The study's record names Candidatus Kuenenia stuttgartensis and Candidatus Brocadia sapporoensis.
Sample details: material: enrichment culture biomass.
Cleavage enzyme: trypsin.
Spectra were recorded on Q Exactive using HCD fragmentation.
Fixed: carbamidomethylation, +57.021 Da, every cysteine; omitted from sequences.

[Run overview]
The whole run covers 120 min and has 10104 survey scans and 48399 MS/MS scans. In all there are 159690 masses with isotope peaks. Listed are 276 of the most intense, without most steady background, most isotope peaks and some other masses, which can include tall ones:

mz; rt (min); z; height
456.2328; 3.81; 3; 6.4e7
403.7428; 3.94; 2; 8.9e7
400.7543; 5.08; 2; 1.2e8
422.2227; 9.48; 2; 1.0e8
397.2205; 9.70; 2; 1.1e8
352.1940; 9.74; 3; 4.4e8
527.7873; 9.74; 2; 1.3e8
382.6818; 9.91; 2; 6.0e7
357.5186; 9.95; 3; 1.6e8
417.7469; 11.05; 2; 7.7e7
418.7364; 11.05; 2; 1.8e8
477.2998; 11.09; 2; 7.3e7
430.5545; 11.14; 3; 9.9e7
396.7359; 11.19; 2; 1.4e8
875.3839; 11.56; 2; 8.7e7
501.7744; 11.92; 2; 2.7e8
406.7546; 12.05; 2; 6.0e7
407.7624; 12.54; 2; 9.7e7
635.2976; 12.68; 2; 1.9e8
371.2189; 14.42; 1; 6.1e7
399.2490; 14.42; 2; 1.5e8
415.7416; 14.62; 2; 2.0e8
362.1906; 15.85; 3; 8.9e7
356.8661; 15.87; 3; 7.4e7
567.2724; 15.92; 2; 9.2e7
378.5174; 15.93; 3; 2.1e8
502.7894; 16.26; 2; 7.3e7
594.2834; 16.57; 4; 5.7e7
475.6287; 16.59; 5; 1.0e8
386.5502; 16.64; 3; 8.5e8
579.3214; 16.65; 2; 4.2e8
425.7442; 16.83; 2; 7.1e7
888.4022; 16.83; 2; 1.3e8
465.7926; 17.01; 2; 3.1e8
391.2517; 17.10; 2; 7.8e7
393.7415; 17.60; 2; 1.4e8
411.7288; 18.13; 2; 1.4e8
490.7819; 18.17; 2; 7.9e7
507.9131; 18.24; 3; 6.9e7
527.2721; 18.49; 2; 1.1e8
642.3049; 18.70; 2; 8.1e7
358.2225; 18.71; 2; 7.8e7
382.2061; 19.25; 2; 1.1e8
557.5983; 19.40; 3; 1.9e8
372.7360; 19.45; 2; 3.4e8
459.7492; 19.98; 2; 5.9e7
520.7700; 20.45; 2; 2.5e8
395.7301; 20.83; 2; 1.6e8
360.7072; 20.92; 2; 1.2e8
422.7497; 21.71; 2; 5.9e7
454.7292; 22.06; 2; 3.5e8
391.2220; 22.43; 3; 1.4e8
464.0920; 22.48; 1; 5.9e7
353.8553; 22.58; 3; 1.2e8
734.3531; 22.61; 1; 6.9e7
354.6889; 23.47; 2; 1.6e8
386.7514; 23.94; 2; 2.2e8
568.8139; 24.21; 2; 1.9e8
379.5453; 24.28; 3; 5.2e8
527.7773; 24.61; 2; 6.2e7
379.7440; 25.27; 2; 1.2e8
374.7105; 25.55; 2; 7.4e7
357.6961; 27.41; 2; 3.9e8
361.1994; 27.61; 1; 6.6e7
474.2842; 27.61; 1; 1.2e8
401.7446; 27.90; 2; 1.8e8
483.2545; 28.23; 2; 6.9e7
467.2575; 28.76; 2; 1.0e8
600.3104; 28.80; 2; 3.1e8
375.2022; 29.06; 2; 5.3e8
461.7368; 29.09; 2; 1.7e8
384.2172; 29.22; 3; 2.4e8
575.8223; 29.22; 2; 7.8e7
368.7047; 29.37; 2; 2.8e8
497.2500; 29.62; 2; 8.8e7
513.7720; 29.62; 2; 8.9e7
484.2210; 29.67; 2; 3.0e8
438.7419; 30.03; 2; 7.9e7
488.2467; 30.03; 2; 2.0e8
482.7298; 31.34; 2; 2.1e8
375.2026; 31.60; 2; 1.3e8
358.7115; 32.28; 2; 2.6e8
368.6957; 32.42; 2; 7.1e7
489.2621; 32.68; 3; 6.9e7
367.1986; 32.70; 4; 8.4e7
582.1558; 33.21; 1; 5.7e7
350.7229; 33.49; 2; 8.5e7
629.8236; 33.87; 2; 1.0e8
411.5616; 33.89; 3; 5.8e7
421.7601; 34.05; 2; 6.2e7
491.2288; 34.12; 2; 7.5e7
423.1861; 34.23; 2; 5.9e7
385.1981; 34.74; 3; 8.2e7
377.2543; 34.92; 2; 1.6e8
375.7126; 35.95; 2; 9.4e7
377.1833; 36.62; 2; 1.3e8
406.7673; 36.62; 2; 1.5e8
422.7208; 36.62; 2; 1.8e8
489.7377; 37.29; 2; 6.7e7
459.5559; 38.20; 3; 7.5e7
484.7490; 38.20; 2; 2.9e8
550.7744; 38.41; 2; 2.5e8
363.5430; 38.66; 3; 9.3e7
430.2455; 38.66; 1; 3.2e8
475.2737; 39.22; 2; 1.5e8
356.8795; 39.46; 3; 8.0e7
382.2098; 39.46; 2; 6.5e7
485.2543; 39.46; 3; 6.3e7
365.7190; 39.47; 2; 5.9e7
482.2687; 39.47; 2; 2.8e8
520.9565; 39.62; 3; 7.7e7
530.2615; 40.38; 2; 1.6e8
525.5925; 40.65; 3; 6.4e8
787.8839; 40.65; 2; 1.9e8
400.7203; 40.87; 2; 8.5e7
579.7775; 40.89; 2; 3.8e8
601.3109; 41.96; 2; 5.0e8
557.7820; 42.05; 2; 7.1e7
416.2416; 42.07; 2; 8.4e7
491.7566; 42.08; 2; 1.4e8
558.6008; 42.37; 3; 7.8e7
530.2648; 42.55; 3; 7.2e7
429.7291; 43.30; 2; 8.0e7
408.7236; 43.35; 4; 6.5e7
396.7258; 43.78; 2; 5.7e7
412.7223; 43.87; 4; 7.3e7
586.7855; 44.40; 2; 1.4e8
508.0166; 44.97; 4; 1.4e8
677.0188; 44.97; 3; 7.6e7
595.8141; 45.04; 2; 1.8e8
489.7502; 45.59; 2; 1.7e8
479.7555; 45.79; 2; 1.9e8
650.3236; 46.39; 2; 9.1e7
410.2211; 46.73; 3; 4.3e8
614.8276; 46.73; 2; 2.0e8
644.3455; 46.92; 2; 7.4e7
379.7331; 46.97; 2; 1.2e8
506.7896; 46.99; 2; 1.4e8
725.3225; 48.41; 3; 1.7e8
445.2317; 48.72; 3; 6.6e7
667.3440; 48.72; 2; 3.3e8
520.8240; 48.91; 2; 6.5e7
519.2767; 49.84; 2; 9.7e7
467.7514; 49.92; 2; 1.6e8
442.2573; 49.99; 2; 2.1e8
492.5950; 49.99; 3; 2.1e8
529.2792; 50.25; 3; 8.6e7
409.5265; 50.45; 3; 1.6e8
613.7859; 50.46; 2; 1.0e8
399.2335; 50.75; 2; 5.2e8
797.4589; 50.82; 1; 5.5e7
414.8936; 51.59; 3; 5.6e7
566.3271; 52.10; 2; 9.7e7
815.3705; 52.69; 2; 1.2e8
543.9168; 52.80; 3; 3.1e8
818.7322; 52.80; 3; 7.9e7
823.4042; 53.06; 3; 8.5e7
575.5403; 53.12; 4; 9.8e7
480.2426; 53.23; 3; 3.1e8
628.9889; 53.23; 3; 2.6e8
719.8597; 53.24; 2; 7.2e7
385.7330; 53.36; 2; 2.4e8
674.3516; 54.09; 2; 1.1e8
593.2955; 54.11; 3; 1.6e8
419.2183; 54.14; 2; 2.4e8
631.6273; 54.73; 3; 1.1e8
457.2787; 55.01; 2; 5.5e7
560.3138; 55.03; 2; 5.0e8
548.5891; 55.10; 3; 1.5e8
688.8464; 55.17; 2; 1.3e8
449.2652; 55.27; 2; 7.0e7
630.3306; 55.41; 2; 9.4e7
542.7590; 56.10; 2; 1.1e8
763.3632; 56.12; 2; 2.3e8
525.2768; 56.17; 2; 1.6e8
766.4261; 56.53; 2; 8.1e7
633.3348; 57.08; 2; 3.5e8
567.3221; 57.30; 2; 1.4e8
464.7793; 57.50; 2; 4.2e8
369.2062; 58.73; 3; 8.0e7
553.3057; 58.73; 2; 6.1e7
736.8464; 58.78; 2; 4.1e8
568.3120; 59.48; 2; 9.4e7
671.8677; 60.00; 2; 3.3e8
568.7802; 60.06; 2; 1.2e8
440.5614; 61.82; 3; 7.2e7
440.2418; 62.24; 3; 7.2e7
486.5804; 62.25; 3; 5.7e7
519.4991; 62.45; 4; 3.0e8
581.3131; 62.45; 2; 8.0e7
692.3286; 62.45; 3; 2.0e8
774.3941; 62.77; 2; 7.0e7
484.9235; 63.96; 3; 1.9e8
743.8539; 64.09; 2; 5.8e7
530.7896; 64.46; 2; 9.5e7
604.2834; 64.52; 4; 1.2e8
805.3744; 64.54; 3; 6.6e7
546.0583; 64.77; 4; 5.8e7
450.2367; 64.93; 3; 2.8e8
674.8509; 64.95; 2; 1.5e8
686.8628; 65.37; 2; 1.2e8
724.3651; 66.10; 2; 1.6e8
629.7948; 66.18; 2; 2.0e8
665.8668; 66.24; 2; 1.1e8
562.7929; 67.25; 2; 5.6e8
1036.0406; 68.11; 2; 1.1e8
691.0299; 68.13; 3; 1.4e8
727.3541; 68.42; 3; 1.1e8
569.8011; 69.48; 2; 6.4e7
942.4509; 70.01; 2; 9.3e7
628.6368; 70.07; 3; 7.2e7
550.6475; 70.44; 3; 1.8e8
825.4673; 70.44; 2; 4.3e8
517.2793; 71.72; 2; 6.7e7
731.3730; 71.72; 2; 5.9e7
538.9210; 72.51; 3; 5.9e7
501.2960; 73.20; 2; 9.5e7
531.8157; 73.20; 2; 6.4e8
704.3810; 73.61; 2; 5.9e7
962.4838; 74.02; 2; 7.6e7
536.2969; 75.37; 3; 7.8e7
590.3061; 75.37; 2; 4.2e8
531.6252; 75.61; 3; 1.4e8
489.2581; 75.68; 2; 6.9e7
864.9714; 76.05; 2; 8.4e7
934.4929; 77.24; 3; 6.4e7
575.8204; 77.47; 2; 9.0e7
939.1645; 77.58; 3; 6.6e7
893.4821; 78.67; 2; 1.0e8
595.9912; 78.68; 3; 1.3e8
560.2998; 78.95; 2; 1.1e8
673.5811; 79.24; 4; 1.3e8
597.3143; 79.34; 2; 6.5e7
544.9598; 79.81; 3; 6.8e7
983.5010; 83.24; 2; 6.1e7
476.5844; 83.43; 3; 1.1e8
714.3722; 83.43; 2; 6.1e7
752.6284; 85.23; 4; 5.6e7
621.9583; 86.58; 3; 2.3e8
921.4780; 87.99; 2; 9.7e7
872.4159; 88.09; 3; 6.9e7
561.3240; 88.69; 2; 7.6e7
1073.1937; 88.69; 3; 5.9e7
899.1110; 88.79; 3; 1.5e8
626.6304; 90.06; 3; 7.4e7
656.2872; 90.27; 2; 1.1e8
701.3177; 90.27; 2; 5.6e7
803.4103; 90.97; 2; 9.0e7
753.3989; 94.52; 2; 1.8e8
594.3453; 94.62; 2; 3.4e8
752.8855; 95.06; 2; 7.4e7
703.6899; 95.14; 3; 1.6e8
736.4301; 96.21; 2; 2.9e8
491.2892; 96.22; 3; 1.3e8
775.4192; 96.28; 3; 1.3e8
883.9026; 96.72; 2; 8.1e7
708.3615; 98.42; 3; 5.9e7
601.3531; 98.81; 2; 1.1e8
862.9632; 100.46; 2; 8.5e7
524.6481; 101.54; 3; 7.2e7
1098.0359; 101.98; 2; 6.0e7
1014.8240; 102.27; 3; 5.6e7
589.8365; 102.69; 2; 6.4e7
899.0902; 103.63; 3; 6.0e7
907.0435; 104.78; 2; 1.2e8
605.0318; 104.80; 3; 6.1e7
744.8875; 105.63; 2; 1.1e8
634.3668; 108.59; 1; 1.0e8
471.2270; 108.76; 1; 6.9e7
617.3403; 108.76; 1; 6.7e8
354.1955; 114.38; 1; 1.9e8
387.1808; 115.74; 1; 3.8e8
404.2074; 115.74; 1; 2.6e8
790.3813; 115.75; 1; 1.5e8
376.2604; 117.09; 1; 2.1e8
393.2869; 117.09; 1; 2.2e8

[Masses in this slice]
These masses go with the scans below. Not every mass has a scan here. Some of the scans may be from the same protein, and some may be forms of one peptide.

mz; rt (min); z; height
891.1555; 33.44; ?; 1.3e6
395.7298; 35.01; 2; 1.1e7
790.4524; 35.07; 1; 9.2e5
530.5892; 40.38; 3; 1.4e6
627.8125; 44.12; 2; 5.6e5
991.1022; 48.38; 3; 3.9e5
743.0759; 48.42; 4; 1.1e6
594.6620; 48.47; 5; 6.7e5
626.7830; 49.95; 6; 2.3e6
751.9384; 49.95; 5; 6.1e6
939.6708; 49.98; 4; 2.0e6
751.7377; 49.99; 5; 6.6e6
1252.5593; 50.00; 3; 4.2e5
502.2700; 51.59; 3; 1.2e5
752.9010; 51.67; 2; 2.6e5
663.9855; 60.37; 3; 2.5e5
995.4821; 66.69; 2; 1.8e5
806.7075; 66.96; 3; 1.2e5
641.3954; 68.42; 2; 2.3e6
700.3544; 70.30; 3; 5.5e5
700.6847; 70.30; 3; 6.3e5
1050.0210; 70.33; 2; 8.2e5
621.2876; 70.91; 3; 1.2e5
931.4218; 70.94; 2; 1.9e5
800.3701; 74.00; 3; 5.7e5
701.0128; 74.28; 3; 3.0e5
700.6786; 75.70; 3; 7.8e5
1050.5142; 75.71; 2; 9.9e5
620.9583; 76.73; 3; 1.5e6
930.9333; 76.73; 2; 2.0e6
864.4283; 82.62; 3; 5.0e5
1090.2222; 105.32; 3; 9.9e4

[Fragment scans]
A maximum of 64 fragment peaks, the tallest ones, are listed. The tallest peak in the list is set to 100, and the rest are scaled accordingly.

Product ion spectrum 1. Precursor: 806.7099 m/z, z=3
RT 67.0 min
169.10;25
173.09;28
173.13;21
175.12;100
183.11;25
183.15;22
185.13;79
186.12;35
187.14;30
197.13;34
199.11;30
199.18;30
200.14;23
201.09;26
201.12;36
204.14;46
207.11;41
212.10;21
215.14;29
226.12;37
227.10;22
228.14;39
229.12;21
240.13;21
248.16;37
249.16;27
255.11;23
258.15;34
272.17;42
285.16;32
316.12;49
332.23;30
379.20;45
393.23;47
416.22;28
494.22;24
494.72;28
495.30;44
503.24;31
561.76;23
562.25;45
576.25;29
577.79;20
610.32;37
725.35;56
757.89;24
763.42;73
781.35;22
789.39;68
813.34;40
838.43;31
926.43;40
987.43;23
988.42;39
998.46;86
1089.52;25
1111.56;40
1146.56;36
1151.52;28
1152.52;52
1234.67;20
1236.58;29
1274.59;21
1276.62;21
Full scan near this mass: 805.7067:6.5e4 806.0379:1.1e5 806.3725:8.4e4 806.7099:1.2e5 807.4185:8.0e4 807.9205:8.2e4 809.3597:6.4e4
Possible identities:
  IAETM[Oxidation]NSGGYTYLCIDDYGKK via the M+3 peak	98%
Protein: Exported protein (KsCSTR_37890, Q1Q637, Kuenenia stuttgartiensis)
Fragment annotation: 185.13 [b2]; 332.23 [y3]; 495.30 [y4]; 562.25 [b5]; 610.32 [y5]; 725.35 [y6]; 838.43 [y7]; 998.46 [y8]; 1111.56 [y9]; 1151.52 [y20 2+]; 1274.59 [y10]

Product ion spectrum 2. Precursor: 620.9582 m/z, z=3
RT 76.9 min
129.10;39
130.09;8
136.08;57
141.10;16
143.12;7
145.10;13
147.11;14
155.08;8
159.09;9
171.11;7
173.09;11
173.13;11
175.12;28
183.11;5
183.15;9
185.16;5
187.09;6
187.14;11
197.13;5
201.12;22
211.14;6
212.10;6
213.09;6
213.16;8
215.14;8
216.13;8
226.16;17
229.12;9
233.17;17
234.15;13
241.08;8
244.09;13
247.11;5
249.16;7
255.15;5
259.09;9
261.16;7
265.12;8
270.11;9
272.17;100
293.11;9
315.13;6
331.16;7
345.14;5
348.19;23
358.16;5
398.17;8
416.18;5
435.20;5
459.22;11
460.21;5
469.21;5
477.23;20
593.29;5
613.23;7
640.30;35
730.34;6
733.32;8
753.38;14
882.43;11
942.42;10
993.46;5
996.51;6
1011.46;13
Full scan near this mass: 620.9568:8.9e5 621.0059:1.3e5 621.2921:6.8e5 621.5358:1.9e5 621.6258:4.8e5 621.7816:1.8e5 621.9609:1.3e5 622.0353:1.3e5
Possible identities:
  ATGADAYTVEELYENSK	99%
Protein: Exported protein (KsCSTR_37890, Q1Q637, Kuenenia stuttgartiensis)
Fragment annotation: 129.10 [y1-H2O]; 130.09 [y1-NH3]; 136.08 [imm Y]; 145.10 [a2]; 147.11 [y1]; 155.08 [b2-H2O]; 173.09 [b2]; 212.10 [b3-H2O]; 216.13 [y2-H2O]; 234.15 [y2]; 244.09 [internal GAD]; 315.13 [internal GADA]; 331.16 [y3-NH3]; 345.14 [internal TGAD]; 348.19 [y3]; 358.16 [internal VEE]; 398.17 [b5-H2O]; 416.18 [b5]; 459.22 [y4-H2O]; 469.21 [b6-H2O]; 477.23 [y4]; 640.30 [y5]; 733.32 [b8-H2O]; 753.38 [y6]; 882.43 [y7]; 993.46 [y8-H2O]; 1011.46 [y8]

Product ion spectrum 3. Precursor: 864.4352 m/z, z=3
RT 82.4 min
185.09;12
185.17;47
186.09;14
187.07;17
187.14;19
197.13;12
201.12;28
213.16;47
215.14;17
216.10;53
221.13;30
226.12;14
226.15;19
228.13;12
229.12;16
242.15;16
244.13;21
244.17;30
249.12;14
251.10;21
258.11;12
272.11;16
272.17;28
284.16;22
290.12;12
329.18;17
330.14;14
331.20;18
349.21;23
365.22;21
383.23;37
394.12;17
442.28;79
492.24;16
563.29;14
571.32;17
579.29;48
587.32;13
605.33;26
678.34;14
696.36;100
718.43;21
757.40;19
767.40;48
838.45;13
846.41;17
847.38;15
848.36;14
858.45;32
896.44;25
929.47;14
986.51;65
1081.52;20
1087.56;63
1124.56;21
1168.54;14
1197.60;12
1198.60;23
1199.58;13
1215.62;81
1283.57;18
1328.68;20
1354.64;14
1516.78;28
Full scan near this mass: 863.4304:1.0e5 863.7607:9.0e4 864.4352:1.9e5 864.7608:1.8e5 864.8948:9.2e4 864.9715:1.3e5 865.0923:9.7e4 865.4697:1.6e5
Possible identities:
  TFDKIIFSNGLADSGQEAPSYTTK via the M+1 peak	55%
  TFDKIIFSN[Deamidated]GLADSGQEAPSYTTK	35%
The extra dalton could be deamidation or an isotope peak.
Protein: Exported protein (KsCSTR_37890, Q1Q637, Kuenenia stuttgartiensis)
Fragment annotation (best match): 221.13 [a2]; 242.15 [internal GLA]; 249.12 [b2]; 331.20 [y3-H2O]; 349.21 [y3]; 492.24 [b4]; 587.32 [b5-H2O]; 605.33 [b5]; 678.34 [y6-H2O]; 696.36 [y6]; 718.43 [b6]; 767.40 [y7]; 896.44 [y8]; 1081.52 [y10]; 1168.54 [y11]; 1283.57 [y12]

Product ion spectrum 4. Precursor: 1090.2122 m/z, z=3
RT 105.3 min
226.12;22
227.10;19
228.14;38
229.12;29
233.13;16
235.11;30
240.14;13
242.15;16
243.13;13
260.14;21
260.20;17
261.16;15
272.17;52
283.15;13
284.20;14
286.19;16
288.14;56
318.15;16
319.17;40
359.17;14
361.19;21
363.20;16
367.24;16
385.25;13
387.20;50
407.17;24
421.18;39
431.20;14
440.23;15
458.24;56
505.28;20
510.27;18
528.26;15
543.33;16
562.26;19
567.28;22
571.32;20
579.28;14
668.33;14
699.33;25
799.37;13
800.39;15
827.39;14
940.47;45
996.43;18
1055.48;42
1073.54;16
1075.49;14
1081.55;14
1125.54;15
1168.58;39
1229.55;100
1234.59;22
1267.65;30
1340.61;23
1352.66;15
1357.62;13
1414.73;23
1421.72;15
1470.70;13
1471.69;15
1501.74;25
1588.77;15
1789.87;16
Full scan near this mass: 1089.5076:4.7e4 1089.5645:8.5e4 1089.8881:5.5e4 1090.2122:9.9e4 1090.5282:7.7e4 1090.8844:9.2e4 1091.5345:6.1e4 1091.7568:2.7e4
Possible identities:
  TWVAIPETTVSVGQ[Deamidated]EVVLQPGFEMTGFESK via the M+1 peak	55%
  TWVAIPETTVSVGQEVVLQPGFEMTGFESK via the M+2 peak	30%
The extra dalton could be deamidation or an isotope peak.
Protein: Exported protein (KsCSTR_37890, Q1Q637, Kuenenia stuttgartiensis)
Fragment annotation (best match): 260.14 [a2]; 284.20 [internal VAI]; 288.14 [b2]; 387.20 [b3]; 431.20 [internal PGFE]; 440.23 [b4-H2O]; 458.24 [b4]; 510.27 [y4]; 543.33 [a5]; 567.28 [y5]; 571.32 [b5]; 668.33 [y6]; 799.37 [y7]; 1075.49 [y9]; 1229.55 [y11]; 1340.61 [y12-NH3]; 1357.62 [y12]; 1470.70 [y13]; 1471.69 [y13 13C]

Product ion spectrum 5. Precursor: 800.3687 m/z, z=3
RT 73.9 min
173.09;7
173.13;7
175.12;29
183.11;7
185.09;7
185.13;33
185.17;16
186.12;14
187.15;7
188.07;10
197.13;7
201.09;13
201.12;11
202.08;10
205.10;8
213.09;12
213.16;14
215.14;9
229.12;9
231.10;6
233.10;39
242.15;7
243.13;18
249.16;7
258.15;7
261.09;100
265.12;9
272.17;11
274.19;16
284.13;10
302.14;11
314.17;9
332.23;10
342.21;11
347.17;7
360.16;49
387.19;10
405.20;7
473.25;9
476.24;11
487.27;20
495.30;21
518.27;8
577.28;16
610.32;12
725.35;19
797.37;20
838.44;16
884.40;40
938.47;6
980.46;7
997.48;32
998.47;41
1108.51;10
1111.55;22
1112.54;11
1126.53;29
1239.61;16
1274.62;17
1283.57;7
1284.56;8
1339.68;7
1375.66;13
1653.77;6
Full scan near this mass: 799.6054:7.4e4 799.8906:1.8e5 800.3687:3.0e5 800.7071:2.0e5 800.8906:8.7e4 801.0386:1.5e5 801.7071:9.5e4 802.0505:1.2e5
Possible identities:
  IAETMNSGGYTYLCIDDYGKK	99%
Protein: Exported protein (KsCSTR_37890, Q1Q637, Kuenenia stuttgartiensis)
Fragment annotation: 185.13 [b2]; 202.08 [internal SGG]; 284.13 [internal AET-H2O]; 302.14 [internal AET]; 314.17 [b3]; 332.23 [y3]; 495.30 [y4]; 610.32 [y5]; 725.35 [y6]; 838.44 [y7]; 980.46 [y8-H2O]; 998.47 [y8]; 1111.55 [y9]; 1274.62 [y10]; 1375.66 [y11]

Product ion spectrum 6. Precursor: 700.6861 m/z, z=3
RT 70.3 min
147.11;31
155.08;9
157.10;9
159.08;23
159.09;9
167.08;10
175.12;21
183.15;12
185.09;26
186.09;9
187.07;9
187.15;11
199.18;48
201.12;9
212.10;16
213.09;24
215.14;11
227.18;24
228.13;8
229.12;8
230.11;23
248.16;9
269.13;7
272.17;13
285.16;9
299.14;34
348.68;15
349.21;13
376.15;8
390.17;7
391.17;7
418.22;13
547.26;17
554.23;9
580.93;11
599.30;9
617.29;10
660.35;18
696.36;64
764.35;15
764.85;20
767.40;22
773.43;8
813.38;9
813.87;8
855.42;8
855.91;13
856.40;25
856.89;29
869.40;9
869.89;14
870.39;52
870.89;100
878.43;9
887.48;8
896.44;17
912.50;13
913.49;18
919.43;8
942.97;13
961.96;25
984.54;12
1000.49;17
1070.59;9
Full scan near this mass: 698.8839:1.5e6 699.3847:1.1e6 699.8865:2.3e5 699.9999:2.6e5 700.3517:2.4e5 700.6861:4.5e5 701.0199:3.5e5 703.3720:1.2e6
Possible identities:
  IIFSNGLADSGQEAPSYTTK via the M+1 peak	85%
Protein: Exported protein (KsCSTR_37890, Q1Q637, Kuenenia stuttgartiensis)
Fragment annotation: 147.11 [y1]; 199.18 [a2]; 227.18 [b2]; 248.16 [y2]; 285.16 [internal NGL]; 348.68 [y6 2+]; 349.21 [y3]; 599.30 [y5]; 696.36 [y6]; 767.40 [y7]; 878.43 [y8-H2O]; 896.44 [y8]

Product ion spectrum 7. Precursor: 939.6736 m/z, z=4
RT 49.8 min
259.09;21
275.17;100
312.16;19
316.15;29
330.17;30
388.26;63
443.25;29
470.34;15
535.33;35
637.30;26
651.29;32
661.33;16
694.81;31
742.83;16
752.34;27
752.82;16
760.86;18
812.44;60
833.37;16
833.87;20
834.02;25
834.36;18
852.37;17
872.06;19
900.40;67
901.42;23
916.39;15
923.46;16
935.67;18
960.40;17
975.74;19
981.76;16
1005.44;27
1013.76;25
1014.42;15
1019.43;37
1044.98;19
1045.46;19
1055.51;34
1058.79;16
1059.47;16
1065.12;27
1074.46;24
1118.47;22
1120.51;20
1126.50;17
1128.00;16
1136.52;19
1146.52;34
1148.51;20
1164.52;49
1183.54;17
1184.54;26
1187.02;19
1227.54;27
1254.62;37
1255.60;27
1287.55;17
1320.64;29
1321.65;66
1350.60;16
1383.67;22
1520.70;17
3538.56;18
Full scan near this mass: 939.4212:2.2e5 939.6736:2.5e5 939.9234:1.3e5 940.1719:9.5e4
Possible identities:
  SVEEPSRDYTHSNYSQEHSHEAQNEGGYFLAGK via the M+2 peak	95%
Protein: Exported protein (KsCSTR_37890, Q1Q637, Kuenenia stuttgartiensis)
Fragment annotation: 259.09 [internal EE]; 275.17 [y3]; 316.15 [b3]; 388.26 [y4]; 535.33 [y5]; 651.29 [b11 2+]; 694.81 [b12 2+]; 742.83 [b13-H2O 2+]; 752.34 [y14-NH3 2+]; 760.86 [y14 2+]; 812.44 [y8]; 833.37 [b14 2+]; 833.87 [b14 2+ 13C]; 834.02 [b21 3+]; 900.40 [b8]; 923.46 [y9-H2O]; 1005.44 [b17 2+]; 1019.43 [b27 3+]; 1044.98 [y19 2+]; 1045.46 [b9-H2O]; 1055.51 [y10]; 1126.50 [y20 2+]; 1136.52 [a10]; 1146.52 [b10-H2O]; 1164.52 [b10]; 1183.54 [y21 2+]; 1254.62 [y12]; 1383.67 [y13]; 1520.70 [y14]

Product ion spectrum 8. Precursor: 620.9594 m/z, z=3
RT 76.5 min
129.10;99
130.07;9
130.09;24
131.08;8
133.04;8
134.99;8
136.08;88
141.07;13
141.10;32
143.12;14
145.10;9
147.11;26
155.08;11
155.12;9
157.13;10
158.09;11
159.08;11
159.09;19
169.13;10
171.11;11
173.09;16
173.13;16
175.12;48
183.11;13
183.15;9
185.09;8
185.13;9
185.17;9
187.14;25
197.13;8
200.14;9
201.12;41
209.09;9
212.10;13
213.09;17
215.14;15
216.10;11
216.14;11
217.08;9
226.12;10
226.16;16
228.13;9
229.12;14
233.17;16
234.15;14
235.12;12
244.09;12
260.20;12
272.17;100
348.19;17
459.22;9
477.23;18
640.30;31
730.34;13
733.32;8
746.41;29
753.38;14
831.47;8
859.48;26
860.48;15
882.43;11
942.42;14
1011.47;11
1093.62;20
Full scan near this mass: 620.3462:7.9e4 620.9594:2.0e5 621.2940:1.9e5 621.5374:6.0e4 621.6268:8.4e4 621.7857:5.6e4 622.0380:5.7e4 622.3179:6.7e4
Same precursor as scan 2 and at about the same time. The peaks in common include that scan's y1, y2, y3, y4, y5, y6, y7 and y8.
Possible identities:
  ATGADAYTVEELYENSK	99%
Protein: Exported protein (KsCSTR_37890, Q1Q637, Kuenenia stuttgartiensis)
Fragment annotation: 129.10 [y1-H2O]; 130.09 [y1-NH3]; 136.08 [imm Y]; 145.10 [a2]; 147.11 [y1]; 155.08 [b2-H2O]; 173.09 [b2]; 212.10 [b3-H2O]; 216.14 [y2-H2O]; 234.15 [y2]; 244.09 [internal GAD]; 348.19 [y3]; 459.22 [y4-H2O]; 477.23 [y4]; 640.30 [y5]; 733.32 [b8-H2O]; 753.38 [y6]; 882.43 [y7]; 1011.47 [y8]

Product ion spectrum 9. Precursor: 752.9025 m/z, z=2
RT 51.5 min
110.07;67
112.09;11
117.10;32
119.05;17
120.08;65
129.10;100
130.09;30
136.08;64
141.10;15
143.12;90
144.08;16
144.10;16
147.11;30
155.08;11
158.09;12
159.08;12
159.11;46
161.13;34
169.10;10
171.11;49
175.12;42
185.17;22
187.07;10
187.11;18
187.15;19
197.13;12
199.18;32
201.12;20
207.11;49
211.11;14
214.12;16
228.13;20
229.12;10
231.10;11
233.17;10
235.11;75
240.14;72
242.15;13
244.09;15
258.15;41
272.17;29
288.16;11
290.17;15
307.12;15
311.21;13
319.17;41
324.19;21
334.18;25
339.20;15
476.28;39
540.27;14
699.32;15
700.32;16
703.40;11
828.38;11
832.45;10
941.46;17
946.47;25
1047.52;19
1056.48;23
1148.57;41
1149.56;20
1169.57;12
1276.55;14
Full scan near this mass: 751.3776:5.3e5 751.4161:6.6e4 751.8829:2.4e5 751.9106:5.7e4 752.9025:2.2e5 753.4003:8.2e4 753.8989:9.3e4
Possible identities:
  GISVTTNENISVE[Methyl]K	85%
Protein: Exported protein (KsCSTR_37890, Q1Q637, Kuenenia stuttgartiensis)
Fragment annotation: 129.10 [y1-H2O]; 130.09 [y1-NH3]; 143.12 [a2]; 147.11 [y1]; 171.11 [b2]; 240.14 [b3-H2O]; 258.15 [b3]; 288.16 [internal SVT]; 290.17 [y2]; 339.20 [b4-H2O]; 476.28 [y4]; 703.40 [y6]; 832.45 [y7]; 946.47 [y8]; 1047.52 [y9]; 1148.57 [y10]

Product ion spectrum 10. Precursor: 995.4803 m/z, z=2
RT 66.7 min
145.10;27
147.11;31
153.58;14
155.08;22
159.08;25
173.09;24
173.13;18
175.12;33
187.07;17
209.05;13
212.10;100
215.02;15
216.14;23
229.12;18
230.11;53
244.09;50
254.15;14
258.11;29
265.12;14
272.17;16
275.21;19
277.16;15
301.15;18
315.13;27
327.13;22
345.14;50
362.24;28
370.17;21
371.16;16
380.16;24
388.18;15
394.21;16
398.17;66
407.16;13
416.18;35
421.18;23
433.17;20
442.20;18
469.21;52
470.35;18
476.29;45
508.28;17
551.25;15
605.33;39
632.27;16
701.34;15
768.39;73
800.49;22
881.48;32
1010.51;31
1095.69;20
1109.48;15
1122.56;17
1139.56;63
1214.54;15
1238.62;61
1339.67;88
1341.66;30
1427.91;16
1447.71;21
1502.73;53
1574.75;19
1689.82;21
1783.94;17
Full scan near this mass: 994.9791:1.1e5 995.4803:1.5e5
Possible identities:
  ATGADAYTVEELYENSKK via the M+1 peak	99%
Protein: Exported protein (KsCSTR_37890, Q1Q637, Kuenenia stuttgartiensis)
Fragment annotation: 145.10 [a2]; 147.11 [y1]; 155.08 [b2-H2O]; 159.08 [internal TG]; 173.09 [b2]; 187.07 [internal AD]; 212.10 [b3-H2O]; 216.14 [internal SK]; 229.12 [internal VE]; 230.11 [b3]; 244.09 [internal EN]; 258.11 [internal ADA]; 265.12 [internal YT]; 275.21 [y2]; 277.16 [internal LY]; 301.15 [b4]; 315.13 [internal GADA]; 345.14 [internal TGAD]; 362.24 [y3]; 388.18 [a5]; 398.17 [b5-H2O]; 407.16 [internal YEN]; 416.18 [b5]; 469.21 [b6-H2O]; 476.29 [y4]; 605.33 [y5]; 632.27 [b7-H2O]; 768.39 [y6]; 881.48 [y7]; 1010.51 [y8]; 1139.56 [y9]; 1238.62 [y10]; 1339.67 [y11]; 1502.73 [y12]

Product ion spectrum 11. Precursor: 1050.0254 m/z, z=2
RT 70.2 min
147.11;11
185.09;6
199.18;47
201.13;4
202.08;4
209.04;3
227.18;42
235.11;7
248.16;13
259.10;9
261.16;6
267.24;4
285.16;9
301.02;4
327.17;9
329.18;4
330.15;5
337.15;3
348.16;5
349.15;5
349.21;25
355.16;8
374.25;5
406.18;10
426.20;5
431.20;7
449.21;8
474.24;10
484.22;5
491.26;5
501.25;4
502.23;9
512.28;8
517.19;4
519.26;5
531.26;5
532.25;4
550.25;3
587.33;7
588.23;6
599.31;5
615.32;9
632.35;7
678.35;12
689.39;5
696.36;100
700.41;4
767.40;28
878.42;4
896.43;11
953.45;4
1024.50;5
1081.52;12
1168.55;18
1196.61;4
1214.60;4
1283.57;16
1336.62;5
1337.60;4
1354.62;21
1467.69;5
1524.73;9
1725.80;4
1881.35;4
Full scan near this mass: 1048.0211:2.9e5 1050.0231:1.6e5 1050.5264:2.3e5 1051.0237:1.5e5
Possible identities:
  IIFSNGLADSGQEAPSYTTK	99%
Protein: Exported protein (KsCSTR_37890, Q1Q637, Kuenenia stuttgartiensis)
Fragment annotation: 147.11 [y1]; 185.09 [internal PS]; 199.18 [a2]; 202.08 [internal SN]; 227.18 [b2]; 235.11 [internal FS]; 248.16 [y2]; 259.10 [internal SNG]; 261.16 [internal IF]; 285.16 [internal NGL]; 330.15 [internal PSY-H2O]; 348.16 [internal PSY]; 349.15 [internal FSN]; 349.21 [y3]; 374.25 [b3]; 406.18 [internal FSNG]; 426.20 [internal QEAP]; 449.21 [internal PSYT]; 512.28 [y4]; 550.25 [internal PSYTT]; 599.31 [y5]; 615.32 [b6-NH3]; 632.35 [b6]; 678.35 [y6-H2O]; 696.36 [y6]; 767.40 [y7]; 878.42 [y8-H2O]; 896.43 [y8]; 1024.50 [y9]; 1081.52 [y10]; 1168.55 [y11]; 1283.57 [y12]; 1336.62 [y13-H2O]; 1337.60 [y13-NH3]; 1354.62 [y13]; 1467.69 [y14]; 1524.73 [y15]; 1725.80 [y17]

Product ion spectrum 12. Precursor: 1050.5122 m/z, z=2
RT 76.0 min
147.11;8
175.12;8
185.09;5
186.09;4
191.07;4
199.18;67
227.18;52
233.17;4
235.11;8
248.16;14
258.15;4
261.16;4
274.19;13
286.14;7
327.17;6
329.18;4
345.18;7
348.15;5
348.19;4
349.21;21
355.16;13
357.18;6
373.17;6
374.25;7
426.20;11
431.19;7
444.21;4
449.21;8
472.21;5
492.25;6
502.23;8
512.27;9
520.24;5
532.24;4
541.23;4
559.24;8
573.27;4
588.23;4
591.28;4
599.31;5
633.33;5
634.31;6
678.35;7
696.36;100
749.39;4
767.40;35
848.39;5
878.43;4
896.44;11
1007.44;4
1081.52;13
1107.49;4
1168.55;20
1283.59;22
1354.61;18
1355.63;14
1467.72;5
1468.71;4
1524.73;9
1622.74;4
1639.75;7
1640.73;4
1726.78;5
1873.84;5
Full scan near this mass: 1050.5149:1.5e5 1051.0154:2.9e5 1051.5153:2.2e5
Against scan 11, this peptide measures about 0.97 Da heavier. Recurring here: scan 11's y6, y7, y8, y10, y11, y12, y13 and y15. Shifted by that mass: that scan's b6 to 633.33, y17 to 1726.78.
Possible identities:
  IIFSN[Deamidated]GLADSGQEAPSYTTK	99%
Protein: Exported protein (KsCSTR_37890, Q1Q637, Kuenenia stuttgartiensis)
Fragment annotation: 147.11 [y1]; 185.09 [internal PS]; 186.09 [internal GQ]; 199.18 [a2]; 227.18 [b2]; 233.17 [internal IF-CO]; 235.11 [internal FS]; 248.16 [y2]; 261.16 [internal IF]; 286.14 [internal N[Deamidated]GL]; 348.15 [internal PSY]; 348.19 [internal IFS]; 349.21 [y3]; 357.18 [internal N[Deamidated]GLA]; 373.17 [internal SN[Deamidated]GL]; 374.25 [b3]; 426.20 [internal QEAP]; 449.21 [internal PSYT]; 512.27 [y4]; 599.31 [y5]; 633.33 [b6]; 678.35 [y6-H2O]; 696.36 [y6]; 749.39 [y7-H2O]; 767.40 [y7]; 878.43 [y8-H2O]; 896.44 [y8]; 1081.52 [y10]; 1168.55 [y11]; 1283.59 [y12]; 1354.61 [y13]; 1524.73 [y15]; 1639.75 [y16]; 1726.78 [y17]; 1873.84 [y18]

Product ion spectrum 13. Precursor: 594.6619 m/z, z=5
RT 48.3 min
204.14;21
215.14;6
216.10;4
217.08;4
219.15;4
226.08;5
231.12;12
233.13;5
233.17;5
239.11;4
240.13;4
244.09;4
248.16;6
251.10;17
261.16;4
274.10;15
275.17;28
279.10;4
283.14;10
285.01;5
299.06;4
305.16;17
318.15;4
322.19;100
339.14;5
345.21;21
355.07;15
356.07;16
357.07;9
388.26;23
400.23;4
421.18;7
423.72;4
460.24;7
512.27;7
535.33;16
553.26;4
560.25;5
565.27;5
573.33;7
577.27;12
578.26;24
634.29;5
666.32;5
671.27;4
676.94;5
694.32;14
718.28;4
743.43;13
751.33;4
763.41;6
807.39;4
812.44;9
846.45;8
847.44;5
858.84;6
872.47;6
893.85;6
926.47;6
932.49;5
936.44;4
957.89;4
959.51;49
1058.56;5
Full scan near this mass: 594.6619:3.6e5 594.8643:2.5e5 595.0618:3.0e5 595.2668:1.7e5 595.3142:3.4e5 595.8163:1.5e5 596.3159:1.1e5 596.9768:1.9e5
Possible identities:
  DYTHSNYSQEHSHEAQNEGGYFLAGK	90%
Protein: Exported protein (KsCSTR_37890, Q1Q637, Kuenenia stuttgartiensis)
Fragment annotation: 204.14 [y2]; 226.08 [internal EGG-H2O]; 244.09 [internal EGG]; 251.10 [a2]; 275.17 [y3]; 279.10 [b2]; 388.26 [y4]; 535.33 [y5]; 676.94 [b17 3+]; 718.28 [b6]; 751.33 [y20 3+]; 812.44 [y8]; 893.85 [b15 2+]; 957.89 [b16 2+]

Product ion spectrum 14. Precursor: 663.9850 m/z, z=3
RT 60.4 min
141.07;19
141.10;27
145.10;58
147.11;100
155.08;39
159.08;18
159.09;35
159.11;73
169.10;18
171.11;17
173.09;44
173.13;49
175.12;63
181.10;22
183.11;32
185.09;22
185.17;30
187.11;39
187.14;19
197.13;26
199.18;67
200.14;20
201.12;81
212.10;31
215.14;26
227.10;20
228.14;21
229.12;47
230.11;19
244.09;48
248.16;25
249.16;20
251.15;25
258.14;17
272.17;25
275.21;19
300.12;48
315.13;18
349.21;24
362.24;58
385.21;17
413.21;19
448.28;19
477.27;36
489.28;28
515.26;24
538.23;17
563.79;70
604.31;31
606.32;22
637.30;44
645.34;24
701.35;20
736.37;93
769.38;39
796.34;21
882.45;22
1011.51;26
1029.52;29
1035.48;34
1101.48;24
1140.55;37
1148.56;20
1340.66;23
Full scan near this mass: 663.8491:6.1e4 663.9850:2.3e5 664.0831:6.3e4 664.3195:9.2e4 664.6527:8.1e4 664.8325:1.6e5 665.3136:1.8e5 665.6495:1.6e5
Against scan 8, the neutral mass is about 129.08 Da heavier. Shared peaks include that scan's b2 and y1. Moved by the same mass: that scan's y3 to 477.27 (y4 here), y4 to 606.32 (y5 here), y5 to 769.38 (y6 here), y7 to 1011.51 (y8 here), y8 to 1140.55 (y9 here).
Possible identities:
  ATGADAYTVEELYEN[Deamidated]SKK	99%
Protein: Exported protein (KsCSTR_37890, Q1Q637, Kuenenia stuttgartiensis)
Fragment annotation: 145.10 [a2]; 147.11 [y1]; 155.08 [b2-H2O]; 173.09 [b2]; 212.10 [b3-H2O]; 230.11 [b3]; 244.09 [internal GAD]; 275.21 [y2]; 315.13 [internal GADA]; 362.24 [y3]; 477.27 [y4]; 606.32 [y5]; 769.38 [y6]; 1011.51 [y8]; 1140.55 [y9]; 1340.66 [y11]

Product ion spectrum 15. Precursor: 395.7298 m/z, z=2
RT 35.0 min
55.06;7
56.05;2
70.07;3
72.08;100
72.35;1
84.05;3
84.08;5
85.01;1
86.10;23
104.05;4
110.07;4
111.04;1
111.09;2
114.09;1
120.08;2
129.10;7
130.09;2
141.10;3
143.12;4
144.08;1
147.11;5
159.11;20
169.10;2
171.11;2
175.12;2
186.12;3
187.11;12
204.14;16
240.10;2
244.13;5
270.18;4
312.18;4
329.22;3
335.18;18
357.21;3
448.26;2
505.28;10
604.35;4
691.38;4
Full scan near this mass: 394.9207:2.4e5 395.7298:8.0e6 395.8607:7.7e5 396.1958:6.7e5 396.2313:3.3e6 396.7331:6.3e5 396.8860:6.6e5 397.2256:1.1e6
Possible identities:
  VSVGIMGK	99%
Protein: Exported protein (KsCSTR_37890, Q1Q637, Kuenenia stuttgartiensis)
Fragment annotation: 72.08 [imm V]; 84.08 [imm K-NH3]; 86.10 [imm L/I]; 104.05 [imm M]; 129.10 [y1-H2O]; 130.09 [y1-NH3]; 143.12 [internal GI-CO]; 147.11 [y1]; 159.11 [a2]; 169.10 [b2-H2O]; 171.11 [internal GI]; 186.12 [y2-H2O]; 187.11 [b2]; 204.14 [y2]; 244.13 [internal SVG]; 270.18 [internal VGI]; 335.18 [y3]; 357.21 [internal SVGI]; 448.26 [y4]; 505.28 [y5]; 604.35 [y6]; 691.38 [y7]

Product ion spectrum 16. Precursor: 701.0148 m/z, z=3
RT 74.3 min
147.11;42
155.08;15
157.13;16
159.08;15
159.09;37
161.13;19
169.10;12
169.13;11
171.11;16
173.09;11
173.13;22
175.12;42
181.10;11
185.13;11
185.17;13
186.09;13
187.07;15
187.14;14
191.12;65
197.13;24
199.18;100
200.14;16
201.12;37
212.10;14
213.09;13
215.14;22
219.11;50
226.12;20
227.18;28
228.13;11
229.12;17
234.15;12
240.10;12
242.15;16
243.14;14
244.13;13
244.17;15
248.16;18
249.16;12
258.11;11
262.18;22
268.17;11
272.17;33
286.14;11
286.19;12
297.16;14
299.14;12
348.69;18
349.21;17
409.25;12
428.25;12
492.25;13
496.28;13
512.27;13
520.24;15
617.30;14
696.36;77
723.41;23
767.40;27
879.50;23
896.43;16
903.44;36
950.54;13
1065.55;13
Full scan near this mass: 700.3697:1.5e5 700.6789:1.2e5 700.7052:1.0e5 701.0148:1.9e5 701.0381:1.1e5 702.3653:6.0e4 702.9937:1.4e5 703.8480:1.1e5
Possible identities:
  IIFSN[Deamidated]GLADSGQEAPSYTTK via the M+1 peak	85%
Protein: Exported protein (KsCSTR_37890, Q1Q637, Kuenenia stuttgartiensis)
Fragment annotation: 147.11 [y1]; 199.18 [a2]; 227.18 [b2]; 242.15 [internal GLA]; 248.16 [y2]; 286.14 [internal N[Deamidated]GL]; 348.69 [y6 2+]; 349.21 [y3]; 512.27 [y4]; 696.36 [y6]; 767.40 [y7]; 896.43 [y8]

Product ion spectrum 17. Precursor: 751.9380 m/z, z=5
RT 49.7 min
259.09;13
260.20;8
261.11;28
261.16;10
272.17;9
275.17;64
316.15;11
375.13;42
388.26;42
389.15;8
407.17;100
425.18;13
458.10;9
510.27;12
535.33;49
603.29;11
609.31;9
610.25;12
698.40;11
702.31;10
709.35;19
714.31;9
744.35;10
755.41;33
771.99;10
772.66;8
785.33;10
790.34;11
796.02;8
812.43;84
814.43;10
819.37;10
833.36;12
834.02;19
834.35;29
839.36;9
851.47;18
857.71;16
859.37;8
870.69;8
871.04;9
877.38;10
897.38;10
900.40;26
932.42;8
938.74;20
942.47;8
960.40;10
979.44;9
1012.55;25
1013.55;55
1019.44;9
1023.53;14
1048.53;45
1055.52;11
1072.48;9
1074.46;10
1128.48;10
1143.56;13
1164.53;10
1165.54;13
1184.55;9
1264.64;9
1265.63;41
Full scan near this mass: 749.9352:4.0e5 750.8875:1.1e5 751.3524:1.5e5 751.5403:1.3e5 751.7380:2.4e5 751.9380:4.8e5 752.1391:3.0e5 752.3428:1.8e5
Possible identities:
  SVEEPSRDYTHSNYSQEHSHEAQNEGGYFLAGK via the M+2 peak	55%
  SVEEPSRDYTHSN[Deamidated]YSQEHSHEAQNEGGYFLAGK via the M+1 peak	20%
  SVEEPSRDYTHSNYSQ[Deamidated]EHSHEAQNEGGYFLAGK via the M+1 peak	10%
The extra dalton could be deamidation or an isotope peak.
Protein: Exported protein (KsCSTR_37890, Q1Q637, Kuenenia stuttgartiensis)
Fragment annotation (best match): 275.17 [y3]; 316.15 [b3]; 388.26 [y4]; 425.18 [internal SHEA]; 535.33 [y5]; 698.40 [y6]; 755.41 [y7]; 812.43 [y8]; 833.36 [b14 2+]; 834.02 [b21 3+]; 857.71 [b22 3+]; 1019.44 [b27 3+]; 1055.52 [y10]; 1164.53 [b10]

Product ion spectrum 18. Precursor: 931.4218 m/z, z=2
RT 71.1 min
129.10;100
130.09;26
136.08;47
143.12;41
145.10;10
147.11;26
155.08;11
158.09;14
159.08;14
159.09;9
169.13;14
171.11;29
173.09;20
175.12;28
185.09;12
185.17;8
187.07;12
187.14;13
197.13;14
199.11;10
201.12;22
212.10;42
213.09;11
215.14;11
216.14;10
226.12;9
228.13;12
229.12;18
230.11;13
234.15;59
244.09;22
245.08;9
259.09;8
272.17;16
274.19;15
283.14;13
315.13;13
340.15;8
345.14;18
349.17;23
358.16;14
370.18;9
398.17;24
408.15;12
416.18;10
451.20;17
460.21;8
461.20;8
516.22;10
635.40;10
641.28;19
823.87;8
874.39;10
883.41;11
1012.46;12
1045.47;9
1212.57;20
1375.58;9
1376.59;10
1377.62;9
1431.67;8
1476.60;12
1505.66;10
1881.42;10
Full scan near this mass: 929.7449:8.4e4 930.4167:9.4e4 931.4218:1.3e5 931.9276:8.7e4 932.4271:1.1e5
Relative to scan 8, this peptide measures about 0.97 Da heavier. Recurring here: that scan's b2, y1 and y2. Shifted by that mass: scan 8's y5 to 641.28, y7 to 883.41, y8 to 1012.46.
Possible identities:
  ATGADAYTVEELYEN[Deamidated]SK	99%
Protein: Exported protein (KsCSTR_37890, Q1Q637, Kuenenia stuttgartiensis)
Fragment annotation: 129.10 [y1-H2O]; 130.09 [y1-NH3]; 136.08 [imm Y]; 145.10 [a2]; 147.11 [y1]; 155.08 [b2-H2O]; 173.09 [b2]; 212.10 [b3-H2O]; 216.14 [y2-H2O]; 230.11 [b3]; 234.15 [y2]; 244.09 [internal GAD]; 283.14 [b4-H2O]; 315.13 [internal GADA]; 345.14 [internal TGAD]; 349.17 [y3]; 358.16 [internal VEE]; 398.17 [b5-H2O]; 416.18 [b5]; 460.21 [y4-H2O]; 641.28 [y5]; 883.41 [y7]; 1012.46 [y8]; 1212.57 [y10]

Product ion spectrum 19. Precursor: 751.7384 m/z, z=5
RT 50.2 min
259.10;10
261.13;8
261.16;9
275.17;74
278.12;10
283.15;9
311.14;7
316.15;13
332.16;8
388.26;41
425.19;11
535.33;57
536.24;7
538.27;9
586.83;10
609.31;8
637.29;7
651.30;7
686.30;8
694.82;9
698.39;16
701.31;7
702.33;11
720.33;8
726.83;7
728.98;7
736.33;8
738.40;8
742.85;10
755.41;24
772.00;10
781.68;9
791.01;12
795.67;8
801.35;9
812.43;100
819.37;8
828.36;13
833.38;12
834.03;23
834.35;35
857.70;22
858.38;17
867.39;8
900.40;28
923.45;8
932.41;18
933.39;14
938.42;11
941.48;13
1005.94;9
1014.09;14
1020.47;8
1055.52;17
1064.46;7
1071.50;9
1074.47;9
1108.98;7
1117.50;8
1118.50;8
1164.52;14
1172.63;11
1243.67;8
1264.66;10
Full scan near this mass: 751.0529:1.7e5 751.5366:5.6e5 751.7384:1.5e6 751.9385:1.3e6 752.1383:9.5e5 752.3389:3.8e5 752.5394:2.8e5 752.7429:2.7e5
Possible identities:
  SVEEPSRDYTHSNYSQEHSHEAQNEGGYFLAGK via the M+1 peak	90%
Protein: Exported protein (KsCSTR_37890, Q1Q637, Kuenenia stuttgartiensis)
Fragment annotation: 259.10 [internal EE]; 261.16 [internal FL]; 275.17 [y3]; 278.12 [internal NY]; 283.15 [internal YF-CO]; 311.14 [internal YF]; 316.15 [b3]; 388.26 [y4]; 425.19 [internal GGYF]; 535.33 [y5]; 651.30 [b11 2+]; 686.30 [b12-NH3 2+]; 694.82 [b12 2+]; 698.39 [y6]; 720.33 [internal PSRDYT]; 738.40 [y7-NH3]; 755.41 [y7]; 791.01 [b20 3+]; 812.43 [y8]; 833.38 [b14 2+]; 834.03 [b21 3+]; 857.70 [b22 3+]; 900.40 [b8]; 932.41 [b16-NH3 2+]; 941.48 [y9]; 1055.52 [y10]; 1108.98 [b19-NH3 2+]; 1117.50 [y20-H2O 2+]; 1164.52 [b10]

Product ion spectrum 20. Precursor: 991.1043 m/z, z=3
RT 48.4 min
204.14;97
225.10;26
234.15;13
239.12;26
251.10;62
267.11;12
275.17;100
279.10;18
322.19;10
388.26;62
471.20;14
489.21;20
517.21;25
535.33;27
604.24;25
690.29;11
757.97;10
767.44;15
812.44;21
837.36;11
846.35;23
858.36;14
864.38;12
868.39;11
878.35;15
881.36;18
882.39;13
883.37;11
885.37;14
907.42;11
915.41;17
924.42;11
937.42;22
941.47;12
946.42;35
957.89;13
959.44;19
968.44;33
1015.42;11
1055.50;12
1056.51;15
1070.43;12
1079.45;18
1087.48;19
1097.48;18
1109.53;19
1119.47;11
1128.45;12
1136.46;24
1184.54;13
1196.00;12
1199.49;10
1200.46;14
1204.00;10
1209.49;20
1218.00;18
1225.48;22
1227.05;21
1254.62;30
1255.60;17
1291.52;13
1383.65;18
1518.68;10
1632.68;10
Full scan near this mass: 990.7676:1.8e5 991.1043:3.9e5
Possible identities:
  DYTHSNYSQEHSHEAQNEGGYFLAGK via the M+2 peak	99%
Protein: Exported protein (KsCSTR_37890, Q1Q637, Kuenenia stuttgartiensis)
Fragment annotation: 204.14 [y2]; 225.10 [internal HS]; 239.12 [internal TH]; 251.10 [a2]; 267.11 [internal EH]; 275.17 [y3]; 279.10 [b2]; 388.26 [y4]; 489.21 [a4]; 517.21 [b4]; 535.33 [y5]; 604.24 [b5]; 812.44 [y8]; 881.36 [b7]; 941.47 [y9]; 957.89 [b16 2+]; 1070.43 [b18-H2O 2+]; 1079.45 [b18 2+]; 1136.46 [b20 2+]; 1209.49 [b21-NH3 2+]; 1218.00 [b21 2+]; 1225.48 [b10]; 1227.05 [y22 2+]; 1254.62 [y12]; 1291.52 [b22 2+]; 1383.65 [y13]

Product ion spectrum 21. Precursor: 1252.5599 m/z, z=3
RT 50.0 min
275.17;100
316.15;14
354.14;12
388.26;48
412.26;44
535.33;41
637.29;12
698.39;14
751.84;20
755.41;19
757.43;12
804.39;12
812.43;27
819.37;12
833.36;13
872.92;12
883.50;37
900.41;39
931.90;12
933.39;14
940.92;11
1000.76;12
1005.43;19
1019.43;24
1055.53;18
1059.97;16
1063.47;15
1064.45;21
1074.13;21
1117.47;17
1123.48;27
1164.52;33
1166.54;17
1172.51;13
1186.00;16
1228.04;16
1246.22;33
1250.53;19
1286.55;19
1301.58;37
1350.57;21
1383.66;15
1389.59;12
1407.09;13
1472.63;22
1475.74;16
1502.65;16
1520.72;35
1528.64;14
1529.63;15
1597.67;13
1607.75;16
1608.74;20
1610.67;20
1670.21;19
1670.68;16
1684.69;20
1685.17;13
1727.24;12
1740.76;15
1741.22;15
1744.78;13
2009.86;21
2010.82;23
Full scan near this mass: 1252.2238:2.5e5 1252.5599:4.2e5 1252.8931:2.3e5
Possible identities:
  SVEEPSRDYTHSNYSQEHSHEAQNEGGYFLAGK via the M+2 peak	99%
Protein: Exported protein (KsCSTR_37890, Q1Q637, Kuenenia stuttgartiensis)
Fragment annotation: 275.17 [y3]; 316.15 [b3]; 354.14 [internal EHS]; 388.26 [y4]; 535.33 [y5]; 698.39 [y6]; 751.84 [b13 2+]; 755.41 [y7]; 804.39 [y15 2+]; 812.43 [y8]; 833.36 [b14 2+]; 900.41 [b8]; 931.90 [b16-H2O 2+]; 1005.43 [b17 2+]; 1055.53 [y10]; 1063.47 [b9]; 1117.47 [b19 2+]; 1164.52 [b10]; 1166.54 [y11-NH3]; 1186.00 [b20 2+]; 1246.22 [p-NH3 3+]; 1250.53 [b21 2+]; 1301.58 [b11]; 1383.66 [y13]; 1407.09 [b24 2+]; 1502.65 [b13]; 1520.72 [y14]; 1528.64 [b27 2+]; 1607.75 [y15]; 1608.74 [y15 13C]; 2009.86 [b17]

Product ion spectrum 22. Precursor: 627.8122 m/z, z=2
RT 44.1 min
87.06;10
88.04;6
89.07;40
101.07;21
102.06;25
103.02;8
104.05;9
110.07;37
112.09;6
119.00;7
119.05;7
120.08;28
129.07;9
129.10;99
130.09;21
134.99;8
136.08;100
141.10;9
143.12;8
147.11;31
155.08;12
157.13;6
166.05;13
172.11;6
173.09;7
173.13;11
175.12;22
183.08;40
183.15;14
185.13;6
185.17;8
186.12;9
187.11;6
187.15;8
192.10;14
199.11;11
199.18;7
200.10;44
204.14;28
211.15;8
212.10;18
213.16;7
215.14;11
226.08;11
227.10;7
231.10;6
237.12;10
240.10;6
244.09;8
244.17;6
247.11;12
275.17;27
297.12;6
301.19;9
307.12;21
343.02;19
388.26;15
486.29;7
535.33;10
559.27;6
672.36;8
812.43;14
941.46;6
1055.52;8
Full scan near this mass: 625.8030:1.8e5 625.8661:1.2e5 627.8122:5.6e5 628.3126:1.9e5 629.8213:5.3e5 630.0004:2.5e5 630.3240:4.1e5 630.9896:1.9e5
Relative to scan 13, the neutral mass is about 1714.66 Da lighter. Shared peaks include scan 13's y2, y3, y4, y5 and y8.
Possible identities:
  AQNEGGYFLAGK	99%
Protein: Exported protein (KsCSTR_37890, Q1Q637, Kuenenia stuttgartiensis)
Fragment annotation: 87.06 [imm N]; 101.07 [imm Q]; 102.06 [imm E]; 120.08 [imm F]; 129.10 [y1-H2O]; 130.09 [y1-NH3]; 136.08 [imm Y]; 147.11 [y1]; 172.11 [a2]; 183.08 [b2-NH3]; 186.12 [y2-H2O]; 187.11 [y2-NH3]; 200.10 [b2]; 204.14 [y2]; 226.08 [internal EGG-H2O]; 244.09 [internal EGG]; 275.17 [y3]; 297.12 [b3-NH3]; 388.26 [y4]; 535.33 [y5]; 812.43 [y8]; 1055.52 [y10]

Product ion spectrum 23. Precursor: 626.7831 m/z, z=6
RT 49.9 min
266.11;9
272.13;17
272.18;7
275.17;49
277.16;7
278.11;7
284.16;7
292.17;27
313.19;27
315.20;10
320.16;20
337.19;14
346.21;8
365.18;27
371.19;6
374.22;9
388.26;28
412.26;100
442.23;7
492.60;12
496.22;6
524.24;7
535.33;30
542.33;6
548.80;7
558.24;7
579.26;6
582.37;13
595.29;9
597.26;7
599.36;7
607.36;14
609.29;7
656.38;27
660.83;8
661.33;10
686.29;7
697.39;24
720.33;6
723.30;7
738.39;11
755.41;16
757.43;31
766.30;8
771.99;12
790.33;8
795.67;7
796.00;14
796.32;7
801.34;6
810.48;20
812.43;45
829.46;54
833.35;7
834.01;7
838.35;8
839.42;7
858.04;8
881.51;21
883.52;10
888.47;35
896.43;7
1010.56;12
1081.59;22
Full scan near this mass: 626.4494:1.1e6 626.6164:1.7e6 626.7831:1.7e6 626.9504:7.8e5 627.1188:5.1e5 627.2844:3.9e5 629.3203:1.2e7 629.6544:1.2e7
Possible identities:
  SVEEPSRDYTHSNYSQEHSHEAQNEGGYFLAGK via the M+2 peak	45%
  SVEEPSRDYTHSNYSQEHSHEAQN[Deamidated]EGGYFLAGK via the M+1 peak	5%
The extra dalton could be deamidation or an isotope peak.
Protein: Exported protein (KsCSTR_37890, Q1Q637, Kuenenia stuttgartiensis), if the peptide is right
Fragment annotation (best match): 275.17 [y3]; 278.11 [internal GGY]; 388.26 [y4]; 524.24 [b5-H2O]; 535.33 [y5]; 686.29 [b12-NH3 2+]; 738.39 [y7-NH3]; 755.41 [y7]; 812.43 [y8]; 834.01 [b21 3+]

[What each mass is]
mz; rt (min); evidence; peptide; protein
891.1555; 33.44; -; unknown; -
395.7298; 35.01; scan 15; VSVGIMGK; Exported protein (Q1Q637)
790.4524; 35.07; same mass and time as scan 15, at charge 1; VSVGIMGK; Exported protein (Q1Q637)
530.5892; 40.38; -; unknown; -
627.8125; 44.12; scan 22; AQNEGGYFLAGK; Exported protein (Q1Q637)
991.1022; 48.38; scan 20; DYTHSNYSQEHSHEAQNEGGYFLAGK via the M+2 peak; Exported protein (Q1Q637)
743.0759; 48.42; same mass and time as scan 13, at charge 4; DYTHSNYSQEHSHEAQNEGGYFLAGK; Exported protein (Q1Q637)
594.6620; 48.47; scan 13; DYTHSNYSQEHSHEAQNEGGYFLAGK; Exported protein (Q1Q637)
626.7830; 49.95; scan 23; SVEEPSRDYTHSNYSQEHSHEAQNEGGYFLAGK via the M+2 peak (only a guess); Exported protein (Q1Q637), if the peptide is right
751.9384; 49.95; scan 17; SVEEPSRDYTHSNYSQEHSHEAQNEGGYFLAGK via the M+2 peak (uncertain); Exported protein (Q1Q637)
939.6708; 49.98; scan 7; SVEEPSRDYTHSNYSQEHSHEAQNEGGYFLAGK via the M+2 peak; Exported protein (Q1Q637)
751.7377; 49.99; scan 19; SVEEPSRDYTHSNYSQEHSHEAQNEGGYFLAGK via the M+1 peak; Exported protein (Q1Q637)
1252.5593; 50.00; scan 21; SVEEPSRDYTHSNYSQEHSHEAQNEGGYFLAGK via the M+2 peak; Exported protein (Q1Q637)
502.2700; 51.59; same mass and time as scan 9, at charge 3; GISVTTNENISVE[Methyl]K; Exported protein (Q1Q637)
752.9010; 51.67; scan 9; GISVTTNENISVE[Methyl]K; Exported protein (Q1Q637)
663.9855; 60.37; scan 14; ATGADAYTVEELYEN[Deamidated]SKK; Exported protein (Q1Q637)
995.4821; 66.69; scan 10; ATGADAYTVEELYENSKK via the M+1 peak; Exported protein (Q1Q637)
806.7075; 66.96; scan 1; IAETM[Oxidation]NSGGYTYLCIDDYGKK via the M+3 peak; Exported protein (Q1Q637)
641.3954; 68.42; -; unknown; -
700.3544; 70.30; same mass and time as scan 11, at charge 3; IIFSNGLADSGQEAPSYTTK; Exported protein (Q1Q637)
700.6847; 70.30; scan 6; IIFSNGLADSGQEAPSYTTK via the M+1 peak; Exported protein (Q1Q637)
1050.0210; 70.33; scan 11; IIFSNGLADSGQEAPSYTTK; Exported protein (Q1Q637)
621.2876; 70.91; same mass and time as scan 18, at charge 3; ATGADAYTVEELYEN[Deamidated]SK; Exported protein (Q1Q637)
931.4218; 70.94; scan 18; ATGADAYTVEELYEN[Deamidated]SK; Exported protein (Q1Q637)
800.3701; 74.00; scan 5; IAETMNSGGYTYLCIDDYGKK; Exported protein (Q1Q637)
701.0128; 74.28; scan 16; IIFSN[Deamidated]GLADSGQEAPSYTTK via the M+1 peak; Exported protein (Q1Q637)
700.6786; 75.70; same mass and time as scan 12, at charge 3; IIFSN[Deamidated]GLADSGQEAPSYTTK; Exported protein (Q1Q637)
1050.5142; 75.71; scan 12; IIFSN[Deamidated]GLADSGQEAPSYTTK; Exported protein (Q1Q637)
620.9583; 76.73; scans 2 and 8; ATGADAYTVEELYENSK; Exported protein (Q1Q637)
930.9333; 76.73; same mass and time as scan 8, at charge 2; ATGADAYTVEELYENSK; Exported protein (Q1Q637)
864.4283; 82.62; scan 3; TFDKIIFSNGLADSGQEAPSYTTK via the M+1 peak (uncertain); Exported protein (Q1Q637)
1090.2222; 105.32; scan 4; TWVAIPETTVSVGQ[Deamidated]EVVLQPGFEMTGFESK via the M+1 peak (uncertain); Exported protein (Q1Q637)

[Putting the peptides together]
- Scans 1, 2, 3, 4, 5, 6, 7, 8, 9, 10, 11, 12, 13, 14, 15, 16, 17, 18, 19, 20, 21 and 22: 11 peptides of Exported protein (KsCSTR_37890, Q1Q637, Kuenenia stuttgartiensis). These scans cover residues 30-113, 118-141, 145-176 and 191-198 of its 260 residues. Scan 23 may belong here too.